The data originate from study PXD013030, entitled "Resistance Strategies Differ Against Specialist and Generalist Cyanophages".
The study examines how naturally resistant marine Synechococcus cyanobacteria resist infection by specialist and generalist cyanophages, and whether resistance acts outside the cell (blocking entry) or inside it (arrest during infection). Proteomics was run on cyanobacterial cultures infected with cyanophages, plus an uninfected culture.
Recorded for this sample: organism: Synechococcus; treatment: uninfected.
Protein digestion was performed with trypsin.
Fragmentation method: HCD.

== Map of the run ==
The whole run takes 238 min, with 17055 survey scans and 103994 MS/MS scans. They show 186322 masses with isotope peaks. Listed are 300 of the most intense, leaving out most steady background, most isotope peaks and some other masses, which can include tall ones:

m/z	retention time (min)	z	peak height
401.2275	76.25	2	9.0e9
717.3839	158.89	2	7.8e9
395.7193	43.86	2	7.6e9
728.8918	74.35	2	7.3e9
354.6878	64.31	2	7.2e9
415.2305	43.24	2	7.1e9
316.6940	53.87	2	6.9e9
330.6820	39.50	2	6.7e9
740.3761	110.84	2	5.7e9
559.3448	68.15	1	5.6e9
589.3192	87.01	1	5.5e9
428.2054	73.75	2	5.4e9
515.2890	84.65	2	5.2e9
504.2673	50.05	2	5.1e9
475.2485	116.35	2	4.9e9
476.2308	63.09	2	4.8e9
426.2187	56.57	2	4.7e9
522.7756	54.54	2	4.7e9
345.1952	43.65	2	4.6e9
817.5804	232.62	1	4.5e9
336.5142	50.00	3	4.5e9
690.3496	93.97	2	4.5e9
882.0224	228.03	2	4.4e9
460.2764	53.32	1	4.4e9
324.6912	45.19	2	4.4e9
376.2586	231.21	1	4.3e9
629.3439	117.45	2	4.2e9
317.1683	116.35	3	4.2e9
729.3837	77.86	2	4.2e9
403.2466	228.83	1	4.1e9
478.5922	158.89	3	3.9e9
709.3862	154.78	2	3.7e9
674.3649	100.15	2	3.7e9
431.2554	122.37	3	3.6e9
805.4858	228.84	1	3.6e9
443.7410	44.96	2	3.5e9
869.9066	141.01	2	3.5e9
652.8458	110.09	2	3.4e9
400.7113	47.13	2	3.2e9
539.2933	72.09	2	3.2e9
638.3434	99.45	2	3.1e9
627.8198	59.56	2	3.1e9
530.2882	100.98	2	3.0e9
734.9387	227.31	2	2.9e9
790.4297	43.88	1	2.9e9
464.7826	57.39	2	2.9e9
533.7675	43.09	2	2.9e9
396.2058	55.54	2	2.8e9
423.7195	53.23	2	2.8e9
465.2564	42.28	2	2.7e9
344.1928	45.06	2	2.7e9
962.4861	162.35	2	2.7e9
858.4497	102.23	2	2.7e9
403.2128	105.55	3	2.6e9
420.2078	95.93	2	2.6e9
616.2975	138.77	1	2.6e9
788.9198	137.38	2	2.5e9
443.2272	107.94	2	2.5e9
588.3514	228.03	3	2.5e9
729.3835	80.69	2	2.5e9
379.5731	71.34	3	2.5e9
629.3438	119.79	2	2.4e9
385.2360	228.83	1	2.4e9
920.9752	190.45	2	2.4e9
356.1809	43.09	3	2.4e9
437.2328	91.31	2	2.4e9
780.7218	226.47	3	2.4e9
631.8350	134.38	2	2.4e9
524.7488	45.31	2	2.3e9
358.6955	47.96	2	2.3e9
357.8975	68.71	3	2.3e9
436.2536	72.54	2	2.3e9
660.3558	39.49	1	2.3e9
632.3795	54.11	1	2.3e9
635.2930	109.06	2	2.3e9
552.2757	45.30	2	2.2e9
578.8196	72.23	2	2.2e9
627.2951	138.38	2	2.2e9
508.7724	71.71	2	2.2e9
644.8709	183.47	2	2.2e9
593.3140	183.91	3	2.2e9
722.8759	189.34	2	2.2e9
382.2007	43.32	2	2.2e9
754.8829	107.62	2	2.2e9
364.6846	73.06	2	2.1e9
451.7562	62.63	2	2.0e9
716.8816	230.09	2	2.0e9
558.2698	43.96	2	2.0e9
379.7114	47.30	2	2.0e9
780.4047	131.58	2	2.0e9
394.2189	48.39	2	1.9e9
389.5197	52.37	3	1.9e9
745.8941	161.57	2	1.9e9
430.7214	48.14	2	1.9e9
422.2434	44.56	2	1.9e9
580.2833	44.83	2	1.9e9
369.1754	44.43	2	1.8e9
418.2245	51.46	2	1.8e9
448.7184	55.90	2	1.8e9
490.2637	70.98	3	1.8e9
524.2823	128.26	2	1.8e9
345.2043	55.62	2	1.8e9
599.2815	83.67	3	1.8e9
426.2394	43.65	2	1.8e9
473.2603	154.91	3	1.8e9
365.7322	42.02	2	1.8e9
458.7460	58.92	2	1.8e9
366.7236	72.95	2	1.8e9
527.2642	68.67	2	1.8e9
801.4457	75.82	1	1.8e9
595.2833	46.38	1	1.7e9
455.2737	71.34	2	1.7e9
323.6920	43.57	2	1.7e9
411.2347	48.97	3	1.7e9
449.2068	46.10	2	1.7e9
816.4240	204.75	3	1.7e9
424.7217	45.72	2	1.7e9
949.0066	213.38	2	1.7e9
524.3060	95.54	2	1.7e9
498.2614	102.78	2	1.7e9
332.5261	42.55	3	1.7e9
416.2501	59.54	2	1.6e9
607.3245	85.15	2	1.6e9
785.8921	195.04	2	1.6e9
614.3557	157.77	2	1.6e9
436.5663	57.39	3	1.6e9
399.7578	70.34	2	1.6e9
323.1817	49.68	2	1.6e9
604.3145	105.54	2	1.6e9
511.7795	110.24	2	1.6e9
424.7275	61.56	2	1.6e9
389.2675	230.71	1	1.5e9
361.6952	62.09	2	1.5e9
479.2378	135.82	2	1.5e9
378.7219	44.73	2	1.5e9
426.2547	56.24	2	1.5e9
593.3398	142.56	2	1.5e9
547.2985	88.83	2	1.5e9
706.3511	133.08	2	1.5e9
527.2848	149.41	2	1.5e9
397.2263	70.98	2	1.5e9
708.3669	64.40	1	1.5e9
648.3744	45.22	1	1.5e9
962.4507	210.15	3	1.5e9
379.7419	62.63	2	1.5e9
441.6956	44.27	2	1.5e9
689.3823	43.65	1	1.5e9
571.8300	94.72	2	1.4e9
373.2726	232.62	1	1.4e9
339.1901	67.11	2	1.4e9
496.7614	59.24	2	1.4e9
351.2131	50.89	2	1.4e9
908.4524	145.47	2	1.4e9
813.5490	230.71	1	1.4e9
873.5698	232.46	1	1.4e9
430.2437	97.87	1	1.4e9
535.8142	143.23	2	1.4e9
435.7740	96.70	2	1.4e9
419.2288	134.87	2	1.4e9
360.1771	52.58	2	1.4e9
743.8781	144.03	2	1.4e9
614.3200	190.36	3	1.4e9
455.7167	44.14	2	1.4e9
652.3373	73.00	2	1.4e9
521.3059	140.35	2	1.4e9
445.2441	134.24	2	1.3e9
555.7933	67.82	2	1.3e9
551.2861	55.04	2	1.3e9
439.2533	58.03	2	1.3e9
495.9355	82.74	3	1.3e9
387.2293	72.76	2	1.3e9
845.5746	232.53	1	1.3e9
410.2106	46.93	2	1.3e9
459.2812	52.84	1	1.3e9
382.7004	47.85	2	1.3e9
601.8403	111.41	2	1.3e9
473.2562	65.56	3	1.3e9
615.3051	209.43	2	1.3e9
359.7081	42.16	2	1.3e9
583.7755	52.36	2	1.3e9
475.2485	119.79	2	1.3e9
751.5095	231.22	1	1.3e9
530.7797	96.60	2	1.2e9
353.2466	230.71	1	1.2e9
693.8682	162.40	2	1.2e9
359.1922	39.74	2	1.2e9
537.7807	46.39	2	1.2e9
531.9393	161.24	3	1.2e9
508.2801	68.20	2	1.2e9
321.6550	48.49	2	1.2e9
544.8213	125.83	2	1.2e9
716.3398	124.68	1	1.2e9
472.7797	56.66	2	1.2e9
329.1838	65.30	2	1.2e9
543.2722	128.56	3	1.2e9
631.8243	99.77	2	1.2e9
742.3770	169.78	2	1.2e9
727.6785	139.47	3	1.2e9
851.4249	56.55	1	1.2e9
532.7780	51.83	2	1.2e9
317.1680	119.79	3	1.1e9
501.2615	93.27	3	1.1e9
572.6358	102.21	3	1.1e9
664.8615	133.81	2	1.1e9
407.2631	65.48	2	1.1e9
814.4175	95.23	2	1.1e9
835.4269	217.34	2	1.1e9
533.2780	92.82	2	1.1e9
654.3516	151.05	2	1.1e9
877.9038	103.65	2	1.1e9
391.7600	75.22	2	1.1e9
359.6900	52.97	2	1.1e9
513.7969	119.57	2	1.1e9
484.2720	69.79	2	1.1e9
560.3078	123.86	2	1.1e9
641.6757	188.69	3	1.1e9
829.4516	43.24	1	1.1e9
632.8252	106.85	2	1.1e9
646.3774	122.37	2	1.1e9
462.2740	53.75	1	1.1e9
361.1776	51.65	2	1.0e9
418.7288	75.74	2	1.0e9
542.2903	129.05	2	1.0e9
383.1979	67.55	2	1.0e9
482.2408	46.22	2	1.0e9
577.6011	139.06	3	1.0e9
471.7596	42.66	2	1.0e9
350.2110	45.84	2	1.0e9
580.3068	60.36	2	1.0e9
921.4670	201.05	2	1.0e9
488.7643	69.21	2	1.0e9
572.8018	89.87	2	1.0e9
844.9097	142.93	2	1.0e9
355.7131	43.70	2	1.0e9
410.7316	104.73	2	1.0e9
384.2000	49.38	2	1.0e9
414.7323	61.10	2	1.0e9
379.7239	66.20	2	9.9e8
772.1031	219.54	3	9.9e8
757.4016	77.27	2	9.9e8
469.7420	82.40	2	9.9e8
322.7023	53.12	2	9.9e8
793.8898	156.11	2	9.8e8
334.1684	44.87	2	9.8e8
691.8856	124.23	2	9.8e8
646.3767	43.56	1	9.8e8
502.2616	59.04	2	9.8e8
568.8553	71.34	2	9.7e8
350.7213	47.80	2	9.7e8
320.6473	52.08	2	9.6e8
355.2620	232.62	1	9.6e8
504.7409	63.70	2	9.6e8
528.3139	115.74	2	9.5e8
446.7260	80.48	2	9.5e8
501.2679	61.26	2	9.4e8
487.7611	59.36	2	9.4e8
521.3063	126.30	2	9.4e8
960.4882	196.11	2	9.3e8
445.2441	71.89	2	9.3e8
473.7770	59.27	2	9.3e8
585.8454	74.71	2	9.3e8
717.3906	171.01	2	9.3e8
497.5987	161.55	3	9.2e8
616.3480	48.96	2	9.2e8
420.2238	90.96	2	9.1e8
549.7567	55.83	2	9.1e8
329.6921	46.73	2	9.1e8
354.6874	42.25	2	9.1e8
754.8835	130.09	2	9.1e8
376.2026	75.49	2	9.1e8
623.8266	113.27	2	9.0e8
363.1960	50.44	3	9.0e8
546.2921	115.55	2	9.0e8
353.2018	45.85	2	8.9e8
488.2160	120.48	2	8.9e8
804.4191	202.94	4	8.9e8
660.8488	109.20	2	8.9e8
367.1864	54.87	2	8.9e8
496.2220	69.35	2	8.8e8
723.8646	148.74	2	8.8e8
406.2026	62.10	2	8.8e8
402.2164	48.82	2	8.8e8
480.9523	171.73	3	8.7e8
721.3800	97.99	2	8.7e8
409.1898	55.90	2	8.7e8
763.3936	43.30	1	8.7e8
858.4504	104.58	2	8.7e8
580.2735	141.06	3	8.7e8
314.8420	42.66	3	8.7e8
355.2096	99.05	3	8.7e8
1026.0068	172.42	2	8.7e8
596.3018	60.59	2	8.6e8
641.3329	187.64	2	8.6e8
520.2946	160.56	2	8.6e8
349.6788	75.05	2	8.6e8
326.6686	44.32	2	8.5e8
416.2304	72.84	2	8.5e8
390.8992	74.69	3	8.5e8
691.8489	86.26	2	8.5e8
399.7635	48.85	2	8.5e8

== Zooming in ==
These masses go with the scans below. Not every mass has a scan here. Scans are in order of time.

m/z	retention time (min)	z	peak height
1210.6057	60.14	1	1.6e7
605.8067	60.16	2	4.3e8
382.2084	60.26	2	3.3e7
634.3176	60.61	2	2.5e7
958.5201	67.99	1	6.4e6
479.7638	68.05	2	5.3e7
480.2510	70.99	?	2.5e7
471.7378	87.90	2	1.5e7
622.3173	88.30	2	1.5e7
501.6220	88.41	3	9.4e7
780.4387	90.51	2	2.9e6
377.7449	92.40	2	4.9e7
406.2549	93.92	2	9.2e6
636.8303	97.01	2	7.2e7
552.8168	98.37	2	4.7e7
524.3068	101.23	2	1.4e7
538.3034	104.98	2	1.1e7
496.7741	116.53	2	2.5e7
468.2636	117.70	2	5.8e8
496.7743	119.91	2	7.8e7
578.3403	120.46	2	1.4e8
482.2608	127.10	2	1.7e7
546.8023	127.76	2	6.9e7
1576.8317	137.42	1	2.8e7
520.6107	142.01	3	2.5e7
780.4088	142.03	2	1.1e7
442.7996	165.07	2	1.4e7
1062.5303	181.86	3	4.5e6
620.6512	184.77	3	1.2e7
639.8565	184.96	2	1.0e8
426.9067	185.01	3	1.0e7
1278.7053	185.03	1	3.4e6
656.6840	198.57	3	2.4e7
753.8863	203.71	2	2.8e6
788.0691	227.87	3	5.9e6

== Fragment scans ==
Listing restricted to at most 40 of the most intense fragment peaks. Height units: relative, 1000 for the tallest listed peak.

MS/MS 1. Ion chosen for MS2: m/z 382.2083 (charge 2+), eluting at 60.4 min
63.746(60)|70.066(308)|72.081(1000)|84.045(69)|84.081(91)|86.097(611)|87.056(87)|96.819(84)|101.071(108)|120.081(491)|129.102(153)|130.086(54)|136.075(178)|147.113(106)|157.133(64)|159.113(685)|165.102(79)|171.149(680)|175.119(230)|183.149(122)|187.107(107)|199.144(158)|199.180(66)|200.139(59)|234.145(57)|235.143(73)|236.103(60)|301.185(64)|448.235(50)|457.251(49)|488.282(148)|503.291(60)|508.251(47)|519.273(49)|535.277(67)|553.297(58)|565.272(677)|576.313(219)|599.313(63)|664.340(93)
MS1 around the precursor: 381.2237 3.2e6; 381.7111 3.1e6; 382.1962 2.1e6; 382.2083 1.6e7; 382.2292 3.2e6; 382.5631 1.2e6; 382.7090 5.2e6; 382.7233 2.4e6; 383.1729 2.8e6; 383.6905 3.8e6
Proposed peptides:
  VVGGFER - high
Annotation:
V immonium	72.081
E-H2O immonium	84.045
F immonium	120.081
a(2)	171.149
y(1)	175.119
b(2)	199.144
y(4)	508.251
y(5)	565.272
y(6)	664.340

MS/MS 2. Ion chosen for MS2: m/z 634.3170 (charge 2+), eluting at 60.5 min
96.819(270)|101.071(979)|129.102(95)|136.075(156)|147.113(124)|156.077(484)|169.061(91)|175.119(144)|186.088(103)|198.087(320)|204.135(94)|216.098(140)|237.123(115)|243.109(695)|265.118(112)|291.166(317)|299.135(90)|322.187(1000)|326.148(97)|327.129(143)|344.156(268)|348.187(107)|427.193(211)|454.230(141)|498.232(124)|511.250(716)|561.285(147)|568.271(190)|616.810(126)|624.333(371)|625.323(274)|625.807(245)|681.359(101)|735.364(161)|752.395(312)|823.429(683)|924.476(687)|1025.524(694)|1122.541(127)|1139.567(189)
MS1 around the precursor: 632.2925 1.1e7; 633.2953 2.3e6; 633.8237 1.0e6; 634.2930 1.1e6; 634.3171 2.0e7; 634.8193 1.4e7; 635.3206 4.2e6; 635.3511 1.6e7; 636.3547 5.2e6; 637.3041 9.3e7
Proposed peptides:
  [+57.0215]-ANTTAQIGYGSK - high
Annotation:
a(1)	101.071
y(1)-H2O	129.102
Y immonium	136.075
y(1)	147.113
int(NT-H2O)	198.087
int(NT)	216.098
b(2)	243.109
y(3)	291.166
b(3)-H2O	326.148
b(3)-NH3	327.129
b(3)	344.156
b(4)-H2O	427.193
y(4)	454.230
b(5)-H2O	498.232
y(5)	511.250
y(11)-H2O++	561.285
y(6)	624.333
prec-NH3++	625.807
y(7)-NH3	735.364
y(7)	752.395
y(8)	823.429
y(9)	924.476
y(10)	1025.524
y(11)-NH3	1122.541
y(11)	1139.567

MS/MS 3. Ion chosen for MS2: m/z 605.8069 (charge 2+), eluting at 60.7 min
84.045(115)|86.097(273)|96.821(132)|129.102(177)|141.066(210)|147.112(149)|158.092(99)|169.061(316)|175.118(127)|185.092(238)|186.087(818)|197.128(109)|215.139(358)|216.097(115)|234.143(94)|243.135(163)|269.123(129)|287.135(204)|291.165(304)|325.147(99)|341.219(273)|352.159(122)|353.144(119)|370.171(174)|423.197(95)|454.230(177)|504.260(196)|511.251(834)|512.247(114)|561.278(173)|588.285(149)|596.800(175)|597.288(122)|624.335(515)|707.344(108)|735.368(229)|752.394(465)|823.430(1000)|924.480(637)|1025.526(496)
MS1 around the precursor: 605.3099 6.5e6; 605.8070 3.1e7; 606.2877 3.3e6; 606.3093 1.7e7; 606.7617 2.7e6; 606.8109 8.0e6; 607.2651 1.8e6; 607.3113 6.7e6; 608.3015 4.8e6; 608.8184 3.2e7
Compared with scan 2, this peptide measures about 57.02 Da lighter. The peaks in common include that scan's y(3), y(4), y(5), y(6), y(7), y(8), y(9) and y(10). Moved by the same mass: scan 2's b(2) to 186.087, b(3) to 287.135.
Proposed peptides:
  ANTTAQIGYGSK - very high
Annotation:
Q-NH3 immonium	84.045
L/I immonium	86.097
y(1)-H2O	129.102
y(1)	147.112
a(2)	158.092
b(2)-NH3	169.061
b(2)	186.087
int(NT)	216.097
y(2)	234.143
b(3)-H2O	269.123
b(3)	287.135
y(3)	291.165
b(4)-H2O	370.171
y(4)	454.230
y(10)-H2O++	504.260
y(5)	511.251
y(11)-H2O++	561.278
prec-H2O++	596.800
prec-NH3++	597.288
y(6)	624.335
y(7)-NH3	735.368
y(7)	752.394
y(8)	823.430
y(9)	924.480
y(10)	1025.526

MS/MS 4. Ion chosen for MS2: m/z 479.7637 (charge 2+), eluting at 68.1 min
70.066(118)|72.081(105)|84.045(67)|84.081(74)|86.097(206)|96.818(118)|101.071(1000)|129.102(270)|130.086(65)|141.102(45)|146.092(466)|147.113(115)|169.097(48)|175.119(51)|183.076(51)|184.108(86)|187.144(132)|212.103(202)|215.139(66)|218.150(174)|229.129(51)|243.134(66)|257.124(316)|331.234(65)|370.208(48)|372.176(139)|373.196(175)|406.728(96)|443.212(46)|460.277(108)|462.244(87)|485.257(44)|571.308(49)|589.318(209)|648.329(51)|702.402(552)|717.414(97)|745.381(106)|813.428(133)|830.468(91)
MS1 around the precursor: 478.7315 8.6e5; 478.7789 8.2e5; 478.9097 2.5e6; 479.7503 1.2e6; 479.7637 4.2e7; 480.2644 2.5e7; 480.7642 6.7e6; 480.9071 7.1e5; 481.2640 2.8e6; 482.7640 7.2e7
Proposed peptides:
  [+57.0215]-AQLEEIAK - high
Annotation:
E-H2O immonium	84.045
K-NH3 immonium	84.081
L/I immonium	86.097
a(1)	101.071
y(1)-H2O	129.102
y(1)-NH3	130.086
y(1)	147.113
int(LE-CO)	215.139
y(2)	218.150
a(2)	229.129
int(LE)	243.134
b(2)	257.124
y(3)	331.234
b(3)	370.208
int(LEE)	372.176
y(7)-H2O++	406.728
int(EEIA)	443.212
y(4)	460.277
int(LEEI)	485.257
y(5)-H2O	571.308
y(5)	589.318
y(6)	702.402
y(7)-NH3	813.428
y(7)	830.468

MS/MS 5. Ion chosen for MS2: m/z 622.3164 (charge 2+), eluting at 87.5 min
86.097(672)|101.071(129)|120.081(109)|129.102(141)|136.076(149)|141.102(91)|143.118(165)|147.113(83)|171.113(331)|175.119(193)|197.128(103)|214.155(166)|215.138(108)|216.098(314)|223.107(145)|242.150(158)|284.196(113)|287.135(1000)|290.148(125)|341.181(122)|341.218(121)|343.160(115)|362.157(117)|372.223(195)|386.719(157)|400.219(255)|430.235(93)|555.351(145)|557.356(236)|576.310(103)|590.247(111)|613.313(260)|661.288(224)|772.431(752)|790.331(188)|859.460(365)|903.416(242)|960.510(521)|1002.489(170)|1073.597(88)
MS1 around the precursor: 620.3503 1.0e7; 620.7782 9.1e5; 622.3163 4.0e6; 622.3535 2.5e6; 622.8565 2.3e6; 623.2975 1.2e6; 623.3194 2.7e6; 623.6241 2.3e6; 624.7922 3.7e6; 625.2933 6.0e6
Proposed peptides:
  QLVLEAGQDDR - very high
Annotation:
L/I immonium	86.097
a(1)	101.071
y(1)	175.119
a(2)	214.155
b(2)	242.150
y(2)	290.148
b(3)	341.218
y(5)	590.247
prec-H2O++	613.313
y(6)	661.288
y(7)	790.331
y(8)	903.416
y(9)	1002.489
Likely interfering peptide: VAITSPVAQTTR [z=2] - b(2) 171.113, b(3) 284.196, y(5) 576.310, y(7) 772.431, y(8) 859.460, y(9) 960.510, y(10) 1073.597

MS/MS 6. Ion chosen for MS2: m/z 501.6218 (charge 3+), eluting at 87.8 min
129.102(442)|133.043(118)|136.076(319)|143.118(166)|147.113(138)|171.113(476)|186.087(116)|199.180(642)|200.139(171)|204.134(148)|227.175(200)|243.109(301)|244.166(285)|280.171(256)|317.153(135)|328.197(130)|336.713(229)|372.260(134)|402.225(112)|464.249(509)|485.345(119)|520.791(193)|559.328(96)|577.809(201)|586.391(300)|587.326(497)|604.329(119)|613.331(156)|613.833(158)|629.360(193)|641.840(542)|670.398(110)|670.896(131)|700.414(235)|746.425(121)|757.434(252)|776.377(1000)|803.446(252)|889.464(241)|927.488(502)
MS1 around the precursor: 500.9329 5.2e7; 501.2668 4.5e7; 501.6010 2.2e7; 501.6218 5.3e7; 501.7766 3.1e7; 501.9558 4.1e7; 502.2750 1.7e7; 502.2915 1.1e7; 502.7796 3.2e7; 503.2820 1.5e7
Proposed peptides:
  YGRPLLGC[+57.0215]TIKPK - very high
Annotation:
y(1)-H2O	129.102
C(cam) immonium	133.043
Y immonium	136.076
y(1)	147.113
y(2)	244.166
y(3)	372.260
y(7)++	402.225
y(4)	485.345
y(5)	586.391
b(5)	587.326
y(12)++	670.398
y(12)++ isotope	670.896
b(6)	700.414
y(6)	746.425
b(7)	757.434
y(7)	803.446

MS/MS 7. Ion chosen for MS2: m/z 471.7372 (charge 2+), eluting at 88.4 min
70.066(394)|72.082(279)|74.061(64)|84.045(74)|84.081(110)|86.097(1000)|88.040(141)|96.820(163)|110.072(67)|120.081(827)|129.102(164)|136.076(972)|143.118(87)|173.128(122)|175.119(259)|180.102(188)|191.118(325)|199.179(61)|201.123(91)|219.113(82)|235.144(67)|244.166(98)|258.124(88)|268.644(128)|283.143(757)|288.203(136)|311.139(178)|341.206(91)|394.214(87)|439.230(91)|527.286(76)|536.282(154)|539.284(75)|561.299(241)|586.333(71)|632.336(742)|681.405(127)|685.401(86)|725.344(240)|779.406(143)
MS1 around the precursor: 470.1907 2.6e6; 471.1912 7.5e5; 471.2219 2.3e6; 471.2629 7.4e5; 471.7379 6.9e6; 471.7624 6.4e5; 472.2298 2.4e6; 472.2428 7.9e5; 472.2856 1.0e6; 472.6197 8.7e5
Proposed peptides:
  YFASGELR - very high
Annotation:
E-H2O immonium	84.045
L/I immonium	86.097
F immonium	120.081
Y immonium	136.076
y(1)	175.119
int(FA-CO)	191.118
int(FA)	219.113
a(2)	283.143
y(2)	288.203
b(2)	311.139
y(5)	561.299
y(6)	632.336
y(7)	779.406

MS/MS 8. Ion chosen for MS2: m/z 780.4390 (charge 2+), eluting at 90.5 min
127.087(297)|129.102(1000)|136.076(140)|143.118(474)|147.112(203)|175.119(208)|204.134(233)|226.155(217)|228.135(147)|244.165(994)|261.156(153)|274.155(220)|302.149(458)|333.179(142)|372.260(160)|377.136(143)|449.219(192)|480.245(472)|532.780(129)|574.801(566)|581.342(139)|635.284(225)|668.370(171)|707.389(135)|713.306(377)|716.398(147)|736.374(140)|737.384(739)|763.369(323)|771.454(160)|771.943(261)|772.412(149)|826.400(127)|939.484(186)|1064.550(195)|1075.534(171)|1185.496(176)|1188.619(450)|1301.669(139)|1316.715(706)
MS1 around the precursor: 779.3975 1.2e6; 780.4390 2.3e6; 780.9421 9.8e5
Proposed peptides: unidentified

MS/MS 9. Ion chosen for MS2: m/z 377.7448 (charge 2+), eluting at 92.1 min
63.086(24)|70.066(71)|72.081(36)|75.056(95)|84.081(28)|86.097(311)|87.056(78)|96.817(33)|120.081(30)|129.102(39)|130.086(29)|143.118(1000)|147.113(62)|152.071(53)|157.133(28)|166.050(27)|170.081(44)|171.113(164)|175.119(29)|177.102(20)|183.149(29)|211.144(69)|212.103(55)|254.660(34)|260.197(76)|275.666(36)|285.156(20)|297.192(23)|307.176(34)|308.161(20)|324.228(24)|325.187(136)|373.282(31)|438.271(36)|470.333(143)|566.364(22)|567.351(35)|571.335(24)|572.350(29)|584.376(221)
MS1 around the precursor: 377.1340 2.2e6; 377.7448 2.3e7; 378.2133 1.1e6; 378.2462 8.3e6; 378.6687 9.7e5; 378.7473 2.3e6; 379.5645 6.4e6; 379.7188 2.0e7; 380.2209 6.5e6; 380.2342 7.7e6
Proposed peptides:
  GINPLIK - very high
Annotation:
P immonium	70.066
K-NH3 immonium	84.081
L/I immonium	86.097
N immonium	87.056
y(1)-H2O	129.102
y(1)-NH3	130.086
a(2)	143.118
y(1)	147.113
b(2)	171.113
int(PL-CO)	183.149
int(PL)	211.144
int(NP)	212.103
y(2)	260.197
b(3)	285.156
int(PLI)	324.228
int(INP)	325.187
y(3)	373.282
int(INPL)	438.271
y(4)	470.333
y(5)-NH3	567.351
y(5)	584.376

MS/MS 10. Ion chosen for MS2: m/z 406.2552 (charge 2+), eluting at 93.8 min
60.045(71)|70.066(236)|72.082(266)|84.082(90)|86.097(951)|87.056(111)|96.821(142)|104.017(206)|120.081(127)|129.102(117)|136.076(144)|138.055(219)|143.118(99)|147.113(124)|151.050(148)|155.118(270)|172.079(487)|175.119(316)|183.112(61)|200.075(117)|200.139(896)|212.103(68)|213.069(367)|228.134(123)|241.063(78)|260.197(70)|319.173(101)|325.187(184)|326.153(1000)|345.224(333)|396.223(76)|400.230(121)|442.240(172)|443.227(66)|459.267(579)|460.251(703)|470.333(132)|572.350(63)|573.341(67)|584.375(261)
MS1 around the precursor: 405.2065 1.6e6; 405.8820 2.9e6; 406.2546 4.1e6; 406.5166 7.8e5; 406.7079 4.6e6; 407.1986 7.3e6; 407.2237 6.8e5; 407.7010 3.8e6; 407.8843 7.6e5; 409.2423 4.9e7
Proposed peptides:
  [+57.0215]-GINPLIK - very low
Annotation:
P immonium	70.066
K-NH3 immonium	84.082
L/I immonium	86.097
a(1)	87.056
y(1)-H2O	129.102
y(1)	147.113
a(2)	200.139
b(2)	228.134
y(2)	260.197
int(INP)	325.187
y(4)	470.333
y(5)	584.375

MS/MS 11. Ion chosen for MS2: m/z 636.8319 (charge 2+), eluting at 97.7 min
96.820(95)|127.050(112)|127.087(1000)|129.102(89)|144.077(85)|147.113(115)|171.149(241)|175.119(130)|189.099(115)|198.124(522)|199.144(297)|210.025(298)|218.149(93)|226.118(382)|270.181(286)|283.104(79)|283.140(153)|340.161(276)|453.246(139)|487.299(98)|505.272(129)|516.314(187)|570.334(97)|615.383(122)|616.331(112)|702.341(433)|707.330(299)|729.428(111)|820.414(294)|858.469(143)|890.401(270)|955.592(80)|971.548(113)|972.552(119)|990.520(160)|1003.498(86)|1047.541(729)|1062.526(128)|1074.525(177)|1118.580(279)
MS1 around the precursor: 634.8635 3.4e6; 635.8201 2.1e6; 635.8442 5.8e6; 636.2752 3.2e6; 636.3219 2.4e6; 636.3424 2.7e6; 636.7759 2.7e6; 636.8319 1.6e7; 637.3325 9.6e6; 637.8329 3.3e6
Proposed peptides:
  VVALGMPSDQQK - high
Annotation:
y(1)-H2O	129.102
y(1)	147.113
a(2)	171.149
b(2)	199.144
b(3)	270.181
y(6)	702.341
y(8)	890.401
y(10)	1074.525

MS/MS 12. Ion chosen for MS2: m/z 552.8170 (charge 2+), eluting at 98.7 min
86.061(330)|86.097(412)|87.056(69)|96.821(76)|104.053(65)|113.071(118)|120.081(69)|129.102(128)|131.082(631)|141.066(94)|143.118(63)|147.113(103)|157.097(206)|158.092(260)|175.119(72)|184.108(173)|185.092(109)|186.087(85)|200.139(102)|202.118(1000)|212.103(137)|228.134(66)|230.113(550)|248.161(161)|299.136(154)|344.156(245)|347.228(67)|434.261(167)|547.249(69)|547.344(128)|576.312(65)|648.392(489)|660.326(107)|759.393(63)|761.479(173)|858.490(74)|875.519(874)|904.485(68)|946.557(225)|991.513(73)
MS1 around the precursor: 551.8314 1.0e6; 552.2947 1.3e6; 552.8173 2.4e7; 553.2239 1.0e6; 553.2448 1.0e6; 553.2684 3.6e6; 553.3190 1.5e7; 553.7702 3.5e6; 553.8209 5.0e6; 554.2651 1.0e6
Proposed peptides:
  [+57.0215]-TANITLSVTK - moderate
Annotation:
L/I immonium	86.097
N immonium	87.056
y(1)-H2O	129.102
a(1)	131.082
y(1)	147.113
int(AN-CO)	158.092
int(AN)	186.087
int(NI-CO)	200.139
a(2)	202.118
b(2)-H2O	212.103
int(NI)	228.134
b(2)	230.113
y(2)	248.161
b(3)	344.156
y(3)	347.228
y(4)	434.261
y(5)	547.344
y(6)	648.392
y(7)	761.479
y(8)-NH3	858.490
y(8)	875.519
y(9)	946.557

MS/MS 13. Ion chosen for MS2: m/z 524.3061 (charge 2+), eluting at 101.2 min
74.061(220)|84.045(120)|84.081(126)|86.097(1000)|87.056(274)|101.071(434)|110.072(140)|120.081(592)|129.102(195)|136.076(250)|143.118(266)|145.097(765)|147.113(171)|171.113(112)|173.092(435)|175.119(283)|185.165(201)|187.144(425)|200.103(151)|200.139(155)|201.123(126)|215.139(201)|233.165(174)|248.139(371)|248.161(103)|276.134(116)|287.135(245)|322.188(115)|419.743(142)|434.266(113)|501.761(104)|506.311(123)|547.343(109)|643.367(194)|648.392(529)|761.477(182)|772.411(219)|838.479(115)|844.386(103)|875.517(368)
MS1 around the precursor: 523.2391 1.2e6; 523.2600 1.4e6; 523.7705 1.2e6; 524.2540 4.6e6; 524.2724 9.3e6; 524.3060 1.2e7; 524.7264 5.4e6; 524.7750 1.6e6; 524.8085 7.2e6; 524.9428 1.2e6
Proposed peptides:
  TANITLSVTK - very high
Annotation:
a(1)	74.061
K-NH3 immonium	84.081
L/I immonium	86.097
N immonium	87.056
y(1)-H2O	129.102
a(2)	145.097
y(1)	147.113
b(2)	173.092
int(IT-CO)	187.144
int(LS)	201.123
int(IT)	215.139
y(2)	248.161
b(3)	287.135
y(5)	547.343
y(6)	648.392
y(7)	761.477
y(8)	875.517

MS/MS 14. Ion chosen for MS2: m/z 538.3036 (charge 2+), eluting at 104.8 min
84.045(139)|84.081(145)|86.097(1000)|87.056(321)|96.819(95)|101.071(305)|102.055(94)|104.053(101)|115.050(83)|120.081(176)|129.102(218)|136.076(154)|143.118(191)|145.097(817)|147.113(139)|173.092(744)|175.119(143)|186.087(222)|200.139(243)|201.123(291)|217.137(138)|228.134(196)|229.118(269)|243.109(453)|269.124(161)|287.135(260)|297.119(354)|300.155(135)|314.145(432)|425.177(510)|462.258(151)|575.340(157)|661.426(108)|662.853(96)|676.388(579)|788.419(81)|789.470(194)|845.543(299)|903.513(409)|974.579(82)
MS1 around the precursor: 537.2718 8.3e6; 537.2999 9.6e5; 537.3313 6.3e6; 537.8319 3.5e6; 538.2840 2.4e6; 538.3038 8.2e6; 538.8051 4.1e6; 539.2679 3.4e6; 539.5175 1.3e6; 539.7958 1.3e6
Relative to scan 13, this peptide measures about 27.99 Da heavier. Recurring here: that scan's b(2), b(3) and y(1). Shifted by that mass: scan 13's y(5) to 575.340, y(6) to 676.388, y(7) to 789.470, y(8) to 903.513.
Proposed peptides:
  TANITLS[+27.9949]VTK - low
  TANITLSVT[+27.9949]K - very low
Annotation, taking the likeliest candidate:
K-NH3 immonium	84.081
L/I immonium	86.097
N immonium	87.056
y(1)-H2O	129.102
a(2)	145.097
y(1)	147.113
b(2)	173.092
int(AN)	186.087
int(NI-CO)	200.139
int(VT)	201.123
int(NI)	228.134
int(LS[+27.9949])	229.118
b(3)-H2O	269.124
b(3)	287.135
y(4)	462.258
y(5)	575.340
y(6)	676.388
y(7)	789.470
y(8)	903.513

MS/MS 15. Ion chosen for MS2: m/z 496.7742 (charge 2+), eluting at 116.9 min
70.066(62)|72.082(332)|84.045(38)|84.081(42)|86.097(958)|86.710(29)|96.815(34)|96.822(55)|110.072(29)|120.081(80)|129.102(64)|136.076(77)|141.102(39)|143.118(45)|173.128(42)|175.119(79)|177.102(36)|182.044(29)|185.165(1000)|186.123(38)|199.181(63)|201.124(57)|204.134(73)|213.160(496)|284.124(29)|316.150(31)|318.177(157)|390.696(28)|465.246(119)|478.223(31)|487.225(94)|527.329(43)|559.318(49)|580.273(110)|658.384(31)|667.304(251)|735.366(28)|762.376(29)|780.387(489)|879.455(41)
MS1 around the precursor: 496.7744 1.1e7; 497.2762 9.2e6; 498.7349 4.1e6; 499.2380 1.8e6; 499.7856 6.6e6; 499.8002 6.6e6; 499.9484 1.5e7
Proposed peptides: no confident match

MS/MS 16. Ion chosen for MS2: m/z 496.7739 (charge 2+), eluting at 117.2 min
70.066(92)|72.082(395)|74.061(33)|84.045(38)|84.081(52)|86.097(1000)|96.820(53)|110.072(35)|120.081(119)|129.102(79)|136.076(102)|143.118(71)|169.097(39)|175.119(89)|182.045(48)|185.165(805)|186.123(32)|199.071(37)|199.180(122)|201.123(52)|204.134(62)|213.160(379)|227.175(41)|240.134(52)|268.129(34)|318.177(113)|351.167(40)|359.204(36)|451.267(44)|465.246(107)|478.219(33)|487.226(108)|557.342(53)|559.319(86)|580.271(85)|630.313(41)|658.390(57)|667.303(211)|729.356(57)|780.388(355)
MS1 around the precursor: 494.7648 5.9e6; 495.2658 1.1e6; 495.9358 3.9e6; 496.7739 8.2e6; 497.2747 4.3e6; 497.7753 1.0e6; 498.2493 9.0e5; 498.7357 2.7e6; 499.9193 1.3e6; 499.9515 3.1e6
Proposed peptides: unassigned

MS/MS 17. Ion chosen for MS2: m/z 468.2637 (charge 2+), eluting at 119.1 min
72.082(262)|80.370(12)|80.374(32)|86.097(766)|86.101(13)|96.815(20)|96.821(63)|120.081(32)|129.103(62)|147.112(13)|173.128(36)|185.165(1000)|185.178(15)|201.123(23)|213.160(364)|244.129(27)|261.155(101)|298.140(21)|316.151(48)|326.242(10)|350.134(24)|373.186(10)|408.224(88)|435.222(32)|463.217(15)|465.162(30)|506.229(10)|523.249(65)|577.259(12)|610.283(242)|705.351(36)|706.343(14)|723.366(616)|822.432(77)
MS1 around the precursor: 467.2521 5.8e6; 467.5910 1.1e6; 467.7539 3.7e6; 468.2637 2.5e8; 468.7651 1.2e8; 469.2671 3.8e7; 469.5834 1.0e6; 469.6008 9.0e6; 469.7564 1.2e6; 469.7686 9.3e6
Proposed peptides:
  LVLSDFNK - very high
Annotation:
V immonium	72.082
L/I immonium	86.097
F immonium	120.081
y(1)-H2O	129.103
y(1)	147.112
int(LS-CO)	173.128
a(2)	185.165
int(LS)	201.123
b(2)	213.160
y(2)-NH3	244.129
y(2)	261.155
int(LSD-H2O)	298.140
int(LSD)	316.151
b(3)	326.242
int(SDF)	350.134
y(3)	408.224
int(LSDF)	463.217
y(4)-NH3	506.229
y(4)	523.249
y(5)	610.283
y(6)-H2O	705.351
y(6)-NH3	706.343
y(6)	723.366
y(7)	822.432

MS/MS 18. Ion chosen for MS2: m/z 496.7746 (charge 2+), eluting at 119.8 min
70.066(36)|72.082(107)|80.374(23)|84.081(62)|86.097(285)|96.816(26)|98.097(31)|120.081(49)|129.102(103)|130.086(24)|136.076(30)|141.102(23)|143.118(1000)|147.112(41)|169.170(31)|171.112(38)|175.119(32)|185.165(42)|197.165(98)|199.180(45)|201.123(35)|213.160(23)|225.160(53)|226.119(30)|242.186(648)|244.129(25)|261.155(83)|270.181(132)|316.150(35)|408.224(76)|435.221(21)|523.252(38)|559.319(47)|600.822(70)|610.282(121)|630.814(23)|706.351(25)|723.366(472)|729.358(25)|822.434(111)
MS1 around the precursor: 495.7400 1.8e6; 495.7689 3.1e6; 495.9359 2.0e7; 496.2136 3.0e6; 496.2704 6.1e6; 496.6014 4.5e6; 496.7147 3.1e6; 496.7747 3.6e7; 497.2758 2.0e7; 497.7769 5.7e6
Relative to scan 17, this peptide measures about 57.02 Da heavier. The peaks in common include scan 17's y(1), y(2), y(3), y(4), y(5), y(6) and y(7). Shifted by that mass: scan 17's b(2) to 270.181.
Proposed peptides:
  [+57.0215]-LVLSDFNK - high
Annotation:
V immonium	72.082
K-NH3 immonium	84.081
L/I immonium	86.097
F immonium	120.081
y(1)-H2O	129.102
y(1)-NH3	130.086
a(1)	143.118
y(1)	147.112
b(1)	171.112
int(VL-CO)	185.165
int(LS)	201.123
int(VL)	213.160
a(2)	242.186
y(2)-NH3	244.129
y(2)	261.155
b(2)	270.181
int(LSD)	316.150
y(3)	408.224
y(4)	523.252
y(5)	610.282
y(6)	723.366
y(7)	822.434

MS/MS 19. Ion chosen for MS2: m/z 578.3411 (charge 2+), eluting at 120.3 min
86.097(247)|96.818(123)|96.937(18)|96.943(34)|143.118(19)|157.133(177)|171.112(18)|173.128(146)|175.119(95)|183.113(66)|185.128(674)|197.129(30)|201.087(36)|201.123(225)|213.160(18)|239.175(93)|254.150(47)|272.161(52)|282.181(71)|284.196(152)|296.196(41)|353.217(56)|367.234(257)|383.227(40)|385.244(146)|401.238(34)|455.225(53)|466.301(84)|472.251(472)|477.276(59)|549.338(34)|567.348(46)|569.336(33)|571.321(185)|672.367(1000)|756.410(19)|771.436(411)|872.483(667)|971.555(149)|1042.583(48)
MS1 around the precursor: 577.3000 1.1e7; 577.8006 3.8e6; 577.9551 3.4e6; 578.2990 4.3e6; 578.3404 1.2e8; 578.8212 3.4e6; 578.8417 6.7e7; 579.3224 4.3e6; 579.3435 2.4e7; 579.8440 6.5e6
Proposed peptides:
  LAVTVTVPAER - very high
Annotation:
L/I immonium	86.097
int(AV-CO)	143.118
a(2)	157.133
int(AV)	171.112
int(VT-CO)	173.128
y(1)	175.119
int(VT-H2O)	183.113
b(2)	185.128
int(VP)	197.129
int(AE)	201.087
int(VT)	201.123
int(AVT-H2O)	254.150
int(AVT)	272.161
b(3)	284.196
b(4)-H2O	367.234
b(4)	385.244
int(VTVT)	401.238
y(4)-NH3	455.225
b(5)-H2O	466.301
y(4)	472.251
y(9)-H2O++	477.276
b(6)-H2O	567.348
prec-H2O++	569.336
y(5)	571.321
y(6)	672.367
y(7)	771.436
y(8)	872.483
y(9)	971.555
y(10)	1042.583

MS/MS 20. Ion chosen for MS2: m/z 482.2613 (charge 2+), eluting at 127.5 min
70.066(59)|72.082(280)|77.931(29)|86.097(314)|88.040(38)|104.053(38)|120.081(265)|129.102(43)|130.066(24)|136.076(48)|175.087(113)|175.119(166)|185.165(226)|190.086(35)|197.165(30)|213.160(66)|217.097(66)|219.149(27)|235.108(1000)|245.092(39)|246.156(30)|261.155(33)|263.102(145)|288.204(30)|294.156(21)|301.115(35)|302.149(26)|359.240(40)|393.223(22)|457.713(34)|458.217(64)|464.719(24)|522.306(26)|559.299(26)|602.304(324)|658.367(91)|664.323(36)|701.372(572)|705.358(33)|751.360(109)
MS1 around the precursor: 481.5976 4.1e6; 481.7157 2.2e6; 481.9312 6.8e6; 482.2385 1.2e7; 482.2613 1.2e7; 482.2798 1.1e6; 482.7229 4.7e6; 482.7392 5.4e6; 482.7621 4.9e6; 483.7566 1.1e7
Proposed peptides: no reliable match

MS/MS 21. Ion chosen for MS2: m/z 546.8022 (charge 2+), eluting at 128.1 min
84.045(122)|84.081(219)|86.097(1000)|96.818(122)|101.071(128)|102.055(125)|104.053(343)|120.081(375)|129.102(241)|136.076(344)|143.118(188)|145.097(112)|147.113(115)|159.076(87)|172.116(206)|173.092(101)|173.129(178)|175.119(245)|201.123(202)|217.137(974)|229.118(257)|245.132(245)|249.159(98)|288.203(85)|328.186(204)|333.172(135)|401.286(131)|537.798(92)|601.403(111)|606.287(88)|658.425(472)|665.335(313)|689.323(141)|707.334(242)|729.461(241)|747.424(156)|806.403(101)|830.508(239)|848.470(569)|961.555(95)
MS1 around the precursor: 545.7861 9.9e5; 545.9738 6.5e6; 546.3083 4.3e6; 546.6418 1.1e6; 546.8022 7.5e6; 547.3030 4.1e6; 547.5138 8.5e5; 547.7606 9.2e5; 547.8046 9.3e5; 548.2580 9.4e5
Proposed peptides:
  MLTGTDLLTK - high
Annotation:
K-NH3 immonium	84.081
L/I immonium	86.097
M immonium	104.053
y(1)-H2O	129.102
y(1)	147.113
a(2)	217.137
b(2)	245.132
prec-H2O++	537.798
y(7)	747.424
y(8)	848.470
y(9)	961.555

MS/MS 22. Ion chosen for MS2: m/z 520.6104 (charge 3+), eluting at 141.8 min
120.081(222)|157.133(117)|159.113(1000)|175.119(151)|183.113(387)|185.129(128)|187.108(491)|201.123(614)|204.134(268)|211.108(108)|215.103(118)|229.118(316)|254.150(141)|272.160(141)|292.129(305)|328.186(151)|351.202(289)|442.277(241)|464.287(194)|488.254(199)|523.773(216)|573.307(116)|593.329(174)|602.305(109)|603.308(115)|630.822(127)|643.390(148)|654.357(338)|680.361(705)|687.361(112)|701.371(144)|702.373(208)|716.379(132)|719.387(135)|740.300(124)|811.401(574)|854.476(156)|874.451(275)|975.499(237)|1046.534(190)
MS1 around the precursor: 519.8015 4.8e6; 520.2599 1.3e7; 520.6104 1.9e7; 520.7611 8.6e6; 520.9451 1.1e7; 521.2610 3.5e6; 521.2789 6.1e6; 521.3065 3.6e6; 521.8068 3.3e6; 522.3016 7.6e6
Proposed peptides:
  SVLDVATGTGFHSIR - very high
Annotation:
F immonium	120.081
a(2)	159.113
y(1)	175.119
b(2)	187.108
int(VAT-H2O)	254.150
int(VAT)	272.160
int(VLD)	328.186
y(9)++	488.254
y(10)++	523.773
y(11)++	573.307
y(12)++	630.822
y(13)++	687.361
y(6)	716.379
y(8)	874.451
y(9)	975.499
y(10)	1046.534
Likely interfering peptide: EVMSELFGK [z=2] - y(2) 204.134, b(2) 229.118, y(3) 351.202, y(4) 464.287, y(5) 593.329, y(6) 680.361, y(7) 811.401

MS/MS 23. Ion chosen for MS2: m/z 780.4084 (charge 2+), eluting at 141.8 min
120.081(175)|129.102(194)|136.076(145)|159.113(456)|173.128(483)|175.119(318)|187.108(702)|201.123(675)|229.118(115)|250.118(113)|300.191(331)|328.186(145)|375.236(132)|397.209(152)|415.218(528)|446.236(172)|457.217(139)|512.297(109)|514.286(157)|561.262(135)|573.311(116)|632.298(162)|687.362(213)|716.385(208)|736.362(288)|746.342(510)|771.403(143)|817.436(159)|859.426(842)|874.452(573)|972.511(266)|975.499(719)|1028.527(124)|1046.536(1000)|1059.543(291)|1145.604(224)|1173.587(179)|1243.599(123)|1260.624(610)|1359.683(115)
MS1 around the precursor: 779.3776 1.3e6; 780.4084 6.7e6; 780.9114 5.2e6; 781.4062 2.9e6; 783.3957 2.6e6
Same neutral mass as scan 22, at another charge and at about the same time. Recurring here: scan 22's b(2), y(1), y(6), y(8), y(9), y(10), y(11)++ and y(13)++.
Proposed peptides:
  SVLDVATGTGFHSIR - high
Annotation:
F immonium	120.081
a(2)	159.113
int(SI-CO)	173.128
y(1)	175.119
b(2)	187.108
int(SI)	201.123
int(LD)	229.118
b(3)	300.191
int(VLD)	328.186
y(3)	375.236
b(4)-H2O	397.209
b(4)	415.218
y(4)	512.297
b(5)	514.286
y(11)++	573.311
y(13)++	687.362
y(6)	716.385
prec-H2O++	771.403
y(7)	817.436
y(8)	874.452
y(9)	975.499
y(10)-H2O	1028.527
y(10)	1046.536
y(11)	1145.604
y(12)-NH3	1243.599
y(12)	1260.624

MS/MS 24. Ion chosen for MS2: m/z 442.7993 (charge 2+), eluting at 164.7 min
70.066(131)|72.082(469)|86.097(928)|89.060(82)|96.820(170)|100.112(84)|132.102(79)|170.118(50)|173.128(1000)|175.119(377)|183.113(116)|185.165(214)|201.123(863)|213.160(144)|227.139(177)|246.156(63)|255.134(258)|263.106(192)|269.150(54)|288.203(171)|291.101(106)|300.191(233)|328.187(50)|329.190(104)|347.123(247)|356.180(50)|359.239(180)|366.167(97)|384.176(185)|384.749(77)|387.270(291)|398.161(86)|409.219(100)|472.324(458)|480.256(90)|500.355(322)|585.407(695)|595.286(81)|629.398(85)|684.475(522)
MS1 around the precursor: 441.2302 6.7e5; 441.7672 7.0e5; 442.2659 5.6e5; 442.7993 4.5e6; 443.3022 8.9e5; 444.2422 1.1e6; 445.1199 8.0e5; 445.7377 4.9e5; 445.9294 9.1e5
Proposed peptides:
  ISVLLALR - very high
Annotation:
V immonium	72.082
L/I immonium	86.097
a(2)	173.128
y(1)	175.119
b(2)-H2O	183.113
int(VL-CO)	185.165
b(2)	201.123
int(VL)	213.160
y(2)	288.203
b(3)	300.191
y(3)	359.239
y(4)	472.324
y(5)	585.407
y(6)	684.475

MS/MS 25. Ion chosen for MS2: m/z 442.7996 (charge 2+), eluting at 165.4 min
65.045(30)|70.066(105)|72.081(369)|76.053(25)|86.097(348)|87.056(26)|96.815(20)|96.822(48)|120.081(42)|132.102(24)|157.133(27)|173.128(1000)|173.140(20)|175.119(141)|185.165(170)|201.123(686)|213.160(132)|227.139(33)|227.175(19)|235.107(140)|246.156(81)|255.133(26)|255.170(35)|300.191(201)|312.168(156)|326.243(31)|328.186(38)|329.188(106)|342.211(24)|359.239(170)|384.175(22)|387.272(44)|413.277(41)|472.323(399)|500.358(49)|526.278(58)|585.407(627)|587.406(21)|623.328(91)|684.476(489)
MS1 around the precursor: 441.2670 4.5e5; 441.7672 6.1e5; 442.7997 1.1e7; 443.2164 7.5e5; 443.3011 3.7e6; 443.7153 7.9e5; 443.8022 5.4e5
The same precursor as scan 24. Recurring here: that scan's b(2), b(3), y(1), y(3), y(4), y(5) and y(6).
Proposed peptides:
  ISVLLALR - very high
Annotation:
V immonium	72.081
L/I immonium	86.097
a(2)	173.128
y(1)	175.119
int(VL-CO)	185.165
b(2)	201.123
int(VL)	213.160
int(LL)	227.175
b(3)	300.191
int(VLL)	326.243
y(3)-NH3	342.211
y(3)	359.239
b(4)	413.277
y(4)	472.323
y(5)	585.407
y(6)	684.476

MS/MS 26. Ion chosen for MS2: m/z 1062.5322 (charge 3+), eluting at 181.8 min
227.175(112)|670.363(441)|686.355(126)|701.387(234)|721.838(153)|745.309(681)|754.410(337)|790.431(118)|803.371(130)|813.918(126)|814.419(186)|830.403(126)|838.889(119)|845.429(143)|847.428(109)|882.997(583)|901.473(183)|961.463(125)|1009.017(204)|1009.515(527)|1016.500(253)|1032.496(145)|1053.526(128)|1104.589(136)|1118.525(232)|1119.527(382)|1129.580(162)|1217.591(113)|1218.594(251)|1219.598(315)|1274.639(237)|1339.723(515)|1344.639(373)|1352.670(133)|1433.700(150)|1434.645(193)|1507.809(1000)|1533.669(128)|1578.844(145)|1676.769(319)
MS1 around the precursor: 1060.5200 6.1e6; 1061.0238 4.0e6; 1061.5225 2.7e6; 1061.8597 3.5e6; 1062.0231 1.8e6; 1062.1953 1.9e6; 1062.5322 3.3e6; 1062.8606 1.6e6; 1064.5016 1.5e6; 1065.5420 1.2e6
Proposed peptides:
  LLEGDRGPNTGGM[+15.9949]GAYAPAPLLDAEGLEQVR at M+2 - high
Annotation:
b(2)	227.175
y(12)++	670.363
y(6)	701.387
b(15)++	721.838
y(14)++	754.410
b(16)++	803.371
b(17)++	838.889
y(8)	901.473
y(19)++	1009.017
y(19)++ isotope	1009.515
y(9)	1016.500
b(10)	1053.526
y(10)	1129.580
y(12)	1339.723
y(14)	1507.809
y(15)	1578.844
b(17)	1676.769

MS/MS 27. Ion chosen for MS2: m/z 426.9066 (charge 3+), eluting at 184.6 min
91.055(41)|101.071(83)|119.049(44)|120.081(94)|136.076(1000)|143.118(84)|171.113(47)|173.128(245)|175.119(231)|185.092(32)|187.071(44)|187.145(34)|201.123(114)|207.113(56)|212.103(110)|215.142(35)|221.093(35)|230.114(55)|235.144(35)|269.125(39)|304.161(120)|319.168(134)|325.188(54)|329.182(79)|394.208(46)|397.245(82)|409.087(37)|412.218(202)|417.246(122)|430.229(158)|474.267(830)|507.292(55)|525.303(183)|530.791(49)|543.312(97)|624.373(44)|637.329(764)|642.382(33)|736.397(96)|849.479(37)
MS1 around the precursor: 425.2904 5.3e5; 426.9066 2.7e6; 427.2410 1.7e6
Proposed peptides:
  SLQTLVYGLER - very high
Annotation:
Q immonium	101.071
Y immonium	136.076
int(GL-CO)	143.118
int(GL)	171.113
a(2)	173.128
y(1)	175.119
b(2)	201.123
int(QT-H2O)	212.103
int(YG)	221.093
int(QT)	230.114
y(2)	304.161
y(5)++	319.168
b(3)	329.182
b(4)-H2O	412.218
y(3)	417.246
b(4)	430.229
y(4)	474.267
b(5)-H2O	525.303
y(9)-H2O++	530.791
b(5)	543.312
b(6)-H2O	624.373
y(5)	637.329
b(6)	642.382
y(6)	736.397
y(7)	849.479

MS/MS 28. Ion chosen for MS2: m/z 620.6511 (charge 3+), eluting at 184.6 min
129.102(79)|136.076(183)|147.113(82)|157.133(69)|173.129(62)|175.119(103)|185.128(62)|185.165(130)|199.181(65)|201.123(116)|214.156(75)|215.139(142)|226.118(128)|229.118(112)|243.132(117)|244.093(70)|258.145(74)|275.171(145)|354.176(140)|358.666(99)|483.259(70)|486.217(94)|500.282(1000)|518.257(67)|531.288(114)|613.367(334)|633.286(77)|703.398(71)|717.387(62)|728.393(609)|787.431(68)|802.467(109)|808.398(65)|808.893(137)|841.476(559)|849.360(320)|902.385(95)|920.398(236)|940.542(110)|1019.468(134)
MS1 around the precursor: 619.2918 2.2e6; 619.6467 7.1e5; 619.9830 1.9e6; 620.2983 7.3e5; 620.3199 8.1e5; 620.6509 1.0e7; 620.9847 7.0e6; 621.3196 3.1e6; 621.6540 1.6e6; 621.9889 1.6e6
Proposed peptides:
  IEGADFTDAVLDLPQQK - very high
Annotation:
y(1)-H2O	129.102
y(1)	147.113
int(LD-CO)	201.123
a(2)	215.139
int(PQ)	226.118
int(LD)	229.118
b(2)	243.132
int(GAD)	244.093
y(2)-NH3	258.145
y(2)	275.171
int(PQQ)	354.176
y(4)-NH3	483.259
b(5)	486.217
y(4)	500.282
y(5)	613.367
b(6)	633.286
y(6)	728.393
y(7)	841.476
b(8)	849.360
b(9)-H2O	902.385
b(9)	920.398
y(8)	940.542
b(10)	1019.468

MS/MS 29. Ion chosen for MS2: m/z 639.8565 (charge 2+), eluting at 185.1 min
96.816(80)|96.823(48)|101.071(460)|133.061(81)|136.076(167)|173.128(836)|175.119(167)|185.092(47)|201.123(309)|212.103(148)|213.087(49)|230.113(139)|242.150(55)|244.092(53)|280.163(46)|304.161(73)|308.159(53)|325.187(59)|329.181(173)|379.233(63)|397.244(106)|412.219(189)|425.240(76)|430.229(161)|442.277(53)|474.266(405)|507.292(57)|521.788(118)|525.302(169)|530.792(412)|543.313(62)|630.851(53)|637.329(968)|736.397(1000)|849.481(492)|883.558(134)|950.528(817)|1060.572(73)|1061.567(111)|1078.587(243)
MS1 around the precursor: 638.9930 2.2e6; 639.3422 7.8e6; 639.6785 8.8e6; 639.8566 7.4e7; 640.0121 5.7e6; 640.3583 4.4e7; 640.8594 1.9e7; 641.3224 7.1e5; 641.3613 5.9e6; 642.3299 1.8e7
The same neutral mass as scan 27, in a different charge state. Shared peaks include that scan's b(4), b(5), y(1), y(2), y(4), y(5), y(6) and y(7).
Proposed peptides:
  SLQTLVYGLER - very high
Annotation:
Q immonium	101.071
Y immonium	136.076
a(2)	173.128
y(1)	175.119
b(2)	201.123
int(QT-H2O)	212.103
int(QT)	230.113
int(LQ)	242.150
y(2)	304.161
b(3)	329.181
b(4)-H2O	412.219
y(7)++	425.240
b(4)	430.229
y(4)	474.266
b(5)-H2O	525.302
y(9)-H2O++	530.792
b(5)	543.313
prec-H2O++	630.851
y(5)	637.329
y(6)	736.397
y(7)	849.481
y(8)	950.528
y(9)-H2O	1060.572
y(9)-NH3	1061.567
y(9)	1078.587

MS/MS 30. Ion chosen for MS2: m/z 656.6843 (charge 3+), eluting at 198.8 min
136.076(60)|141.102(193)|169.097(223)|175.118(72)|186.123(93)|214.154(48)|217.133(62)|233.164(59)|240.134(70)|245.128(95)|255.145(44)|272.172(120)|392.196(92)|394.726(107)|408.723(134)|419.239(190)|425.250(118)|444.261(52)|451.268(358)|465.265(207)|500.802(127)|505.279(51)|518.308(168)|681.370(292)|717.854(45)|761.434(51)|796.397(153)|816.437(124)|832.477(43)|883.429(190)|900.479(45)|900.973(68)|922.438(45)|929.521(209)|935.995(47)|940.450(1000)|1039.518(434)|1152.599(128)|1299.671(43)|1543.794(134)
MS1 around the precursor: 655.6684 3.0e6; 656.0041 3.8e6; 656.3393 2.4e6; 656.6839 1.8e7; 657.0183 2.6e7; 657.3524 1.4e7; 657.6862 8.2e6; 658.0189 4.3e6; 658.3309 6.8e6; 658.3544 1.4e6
Proposed peptides:
  PAAGKPFFLVGSDYVFPR - very high
Annotation:
Y immonium	136.076
a(2)	141.102
b(2)	169.097
y(1)	175.118
int(GK)	186.123
int(PF-CO)	217.133
b(3)	240.134
int(PF)	245.128
y(2)-NH3	255.145
y(2)	272.172
int(PFF)	392.196
b(8)++	408.723
y(3)	419.239
b(5)	425.250
b(9)++	465.265
b(6)-NH3	505.279
y(4)	518.308
y(5)	681.370
y(6)	796.397
b(8)	816.437
y(7)	883.429
y(16)++	900.479
y(8)-H2O	922.438
b(9)	929.521
y(17)++	935.995
y(8)	940.450
y(9)	1039.518
y(10)	1152.599
y(11)	1299.671
y(13)	1543.794

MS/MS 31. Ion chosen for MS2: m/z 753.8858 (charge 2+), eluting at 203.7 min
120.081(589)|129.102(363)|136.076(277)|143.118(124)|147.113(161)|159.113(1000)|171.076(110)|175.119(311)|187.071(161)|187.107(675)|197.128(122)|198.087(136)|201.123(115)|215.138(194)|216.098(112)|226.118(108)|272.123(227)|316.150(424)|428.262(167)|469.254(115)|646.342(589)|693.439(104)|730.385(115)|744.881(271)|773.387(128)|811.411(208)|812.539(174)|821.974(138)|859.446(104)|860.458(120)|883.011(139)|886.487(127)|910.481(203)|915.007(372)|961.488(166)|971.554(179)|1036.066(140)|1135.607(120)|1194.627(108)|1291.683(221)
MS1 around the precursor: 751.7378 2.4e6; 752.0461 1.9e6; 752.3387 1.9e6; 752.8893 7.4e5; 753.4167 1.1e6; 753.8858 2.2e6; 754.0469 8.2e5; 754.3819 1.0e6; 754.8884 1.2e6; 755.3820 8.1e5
Proposed peptides:
  QSPGGGLVNLDFFR - high
Annotation:
F immonium	120.081
y(1)	175.119
b(2)-H2O	198.087
b(2)	216.098
y(3)	469.254
y(12)++	646.342
prec-H2O++	744.881
y(6)	811.411
y(7)	910.481
y(11)	1194.627
y(12)	1291.683

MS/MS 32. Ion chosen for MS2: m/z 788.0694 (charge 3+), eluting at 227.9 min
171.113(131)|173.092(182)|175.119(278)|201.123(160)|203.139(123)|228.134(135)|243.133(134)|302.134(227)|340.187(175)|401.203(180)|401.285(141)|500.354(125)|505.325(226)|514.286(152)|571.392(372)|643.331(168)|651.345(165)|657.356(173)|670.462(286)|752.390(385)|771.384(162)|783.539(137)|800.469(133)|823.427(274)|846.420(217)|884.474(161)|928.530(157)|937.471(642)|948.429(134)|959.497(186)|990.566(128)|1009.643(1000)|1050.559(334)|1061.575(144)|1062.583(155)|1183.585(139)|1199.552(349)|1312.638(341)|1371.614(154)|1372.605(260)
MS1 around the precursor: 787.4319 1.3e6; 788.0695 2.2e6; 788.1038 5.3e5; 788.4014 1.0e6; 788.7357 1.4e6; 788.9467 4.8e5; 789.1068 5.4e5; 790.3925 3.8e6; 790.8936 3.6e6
Proposed peptides:
  ESEPDRTLVDGIINATESFLR - high
Annotation:
y(1)	175.119
int(ATE)	302.134
y(5)	651.345
y(6)	752.390
y(7)	823.427
y(8)	937.471
y(9)	1050.559
b(11)	1199.552
b(12)	1312.638

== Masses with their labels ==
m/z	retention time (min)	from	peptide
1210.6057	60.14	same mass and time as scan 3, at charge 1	ANTTAQIGYGSK
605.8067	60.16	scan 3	ANTTAQIGYGSK
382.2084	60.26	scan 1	VVGGFER
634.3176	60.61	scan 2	[+57.0215]-ANTTAQIGYGSK
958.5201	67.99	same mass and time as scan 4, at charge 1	[+57.0215]-AQLEEIAK
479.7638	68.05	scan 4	[+57.0215]-AQLEEIAK
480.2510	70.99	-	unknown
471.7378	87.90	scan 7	YFASGELR
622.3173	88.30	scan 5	QLVLEAGQDDR
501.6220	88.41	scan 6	YGRPLLGC[+57.0215]TIKPK
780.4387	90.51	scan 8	unknown
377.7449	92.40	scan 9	GINPLIK
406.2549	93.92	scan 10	[+57.0215]-GINPLIK (only a guess)
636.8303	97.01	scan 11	VVALGMPSDQQK
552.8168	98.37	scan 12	[+57.0215]-TANITLSVTK (uncertain)
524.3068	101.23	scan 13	TANITLSVTK
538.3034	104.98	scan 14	TANITLS[+27.9949]VTK (site uncertain)
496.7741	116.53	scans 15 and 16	unknown
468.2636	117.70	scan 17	LVLSDFNK
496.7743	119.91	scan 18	[+57.0215]-LVLSDFNK
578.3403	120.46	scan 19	LAVTVTVPAER
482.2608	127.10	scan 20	unknown
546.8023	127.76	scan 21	MLTGTDLLTK
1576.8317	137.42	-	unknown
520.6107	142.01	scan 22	SVLDVATGTGFHSIR
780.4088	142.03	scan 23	SVLDVATGTGFHSIR
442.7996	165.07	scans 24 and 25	ISVLLALR
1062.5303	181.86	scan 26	LLEGDRGPNTGGM[+15.9949]GAYAPAPLLDAEGLEQVR at M+2
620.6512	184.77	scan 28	IEGADFTDAVLDLPQQK
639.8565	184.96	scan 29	SLQTLVYGLER
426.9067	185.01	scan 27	SLQTLVYGLER
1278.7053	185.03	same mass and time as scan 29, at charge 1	SLQTLVYGLER
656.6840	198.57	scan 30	PAAGKPFFLVGSDYVFPR
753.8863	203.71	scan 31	QSPGGGLVNLDFFR
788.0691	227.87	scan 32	ESEPDRTLVDGIINATESFLR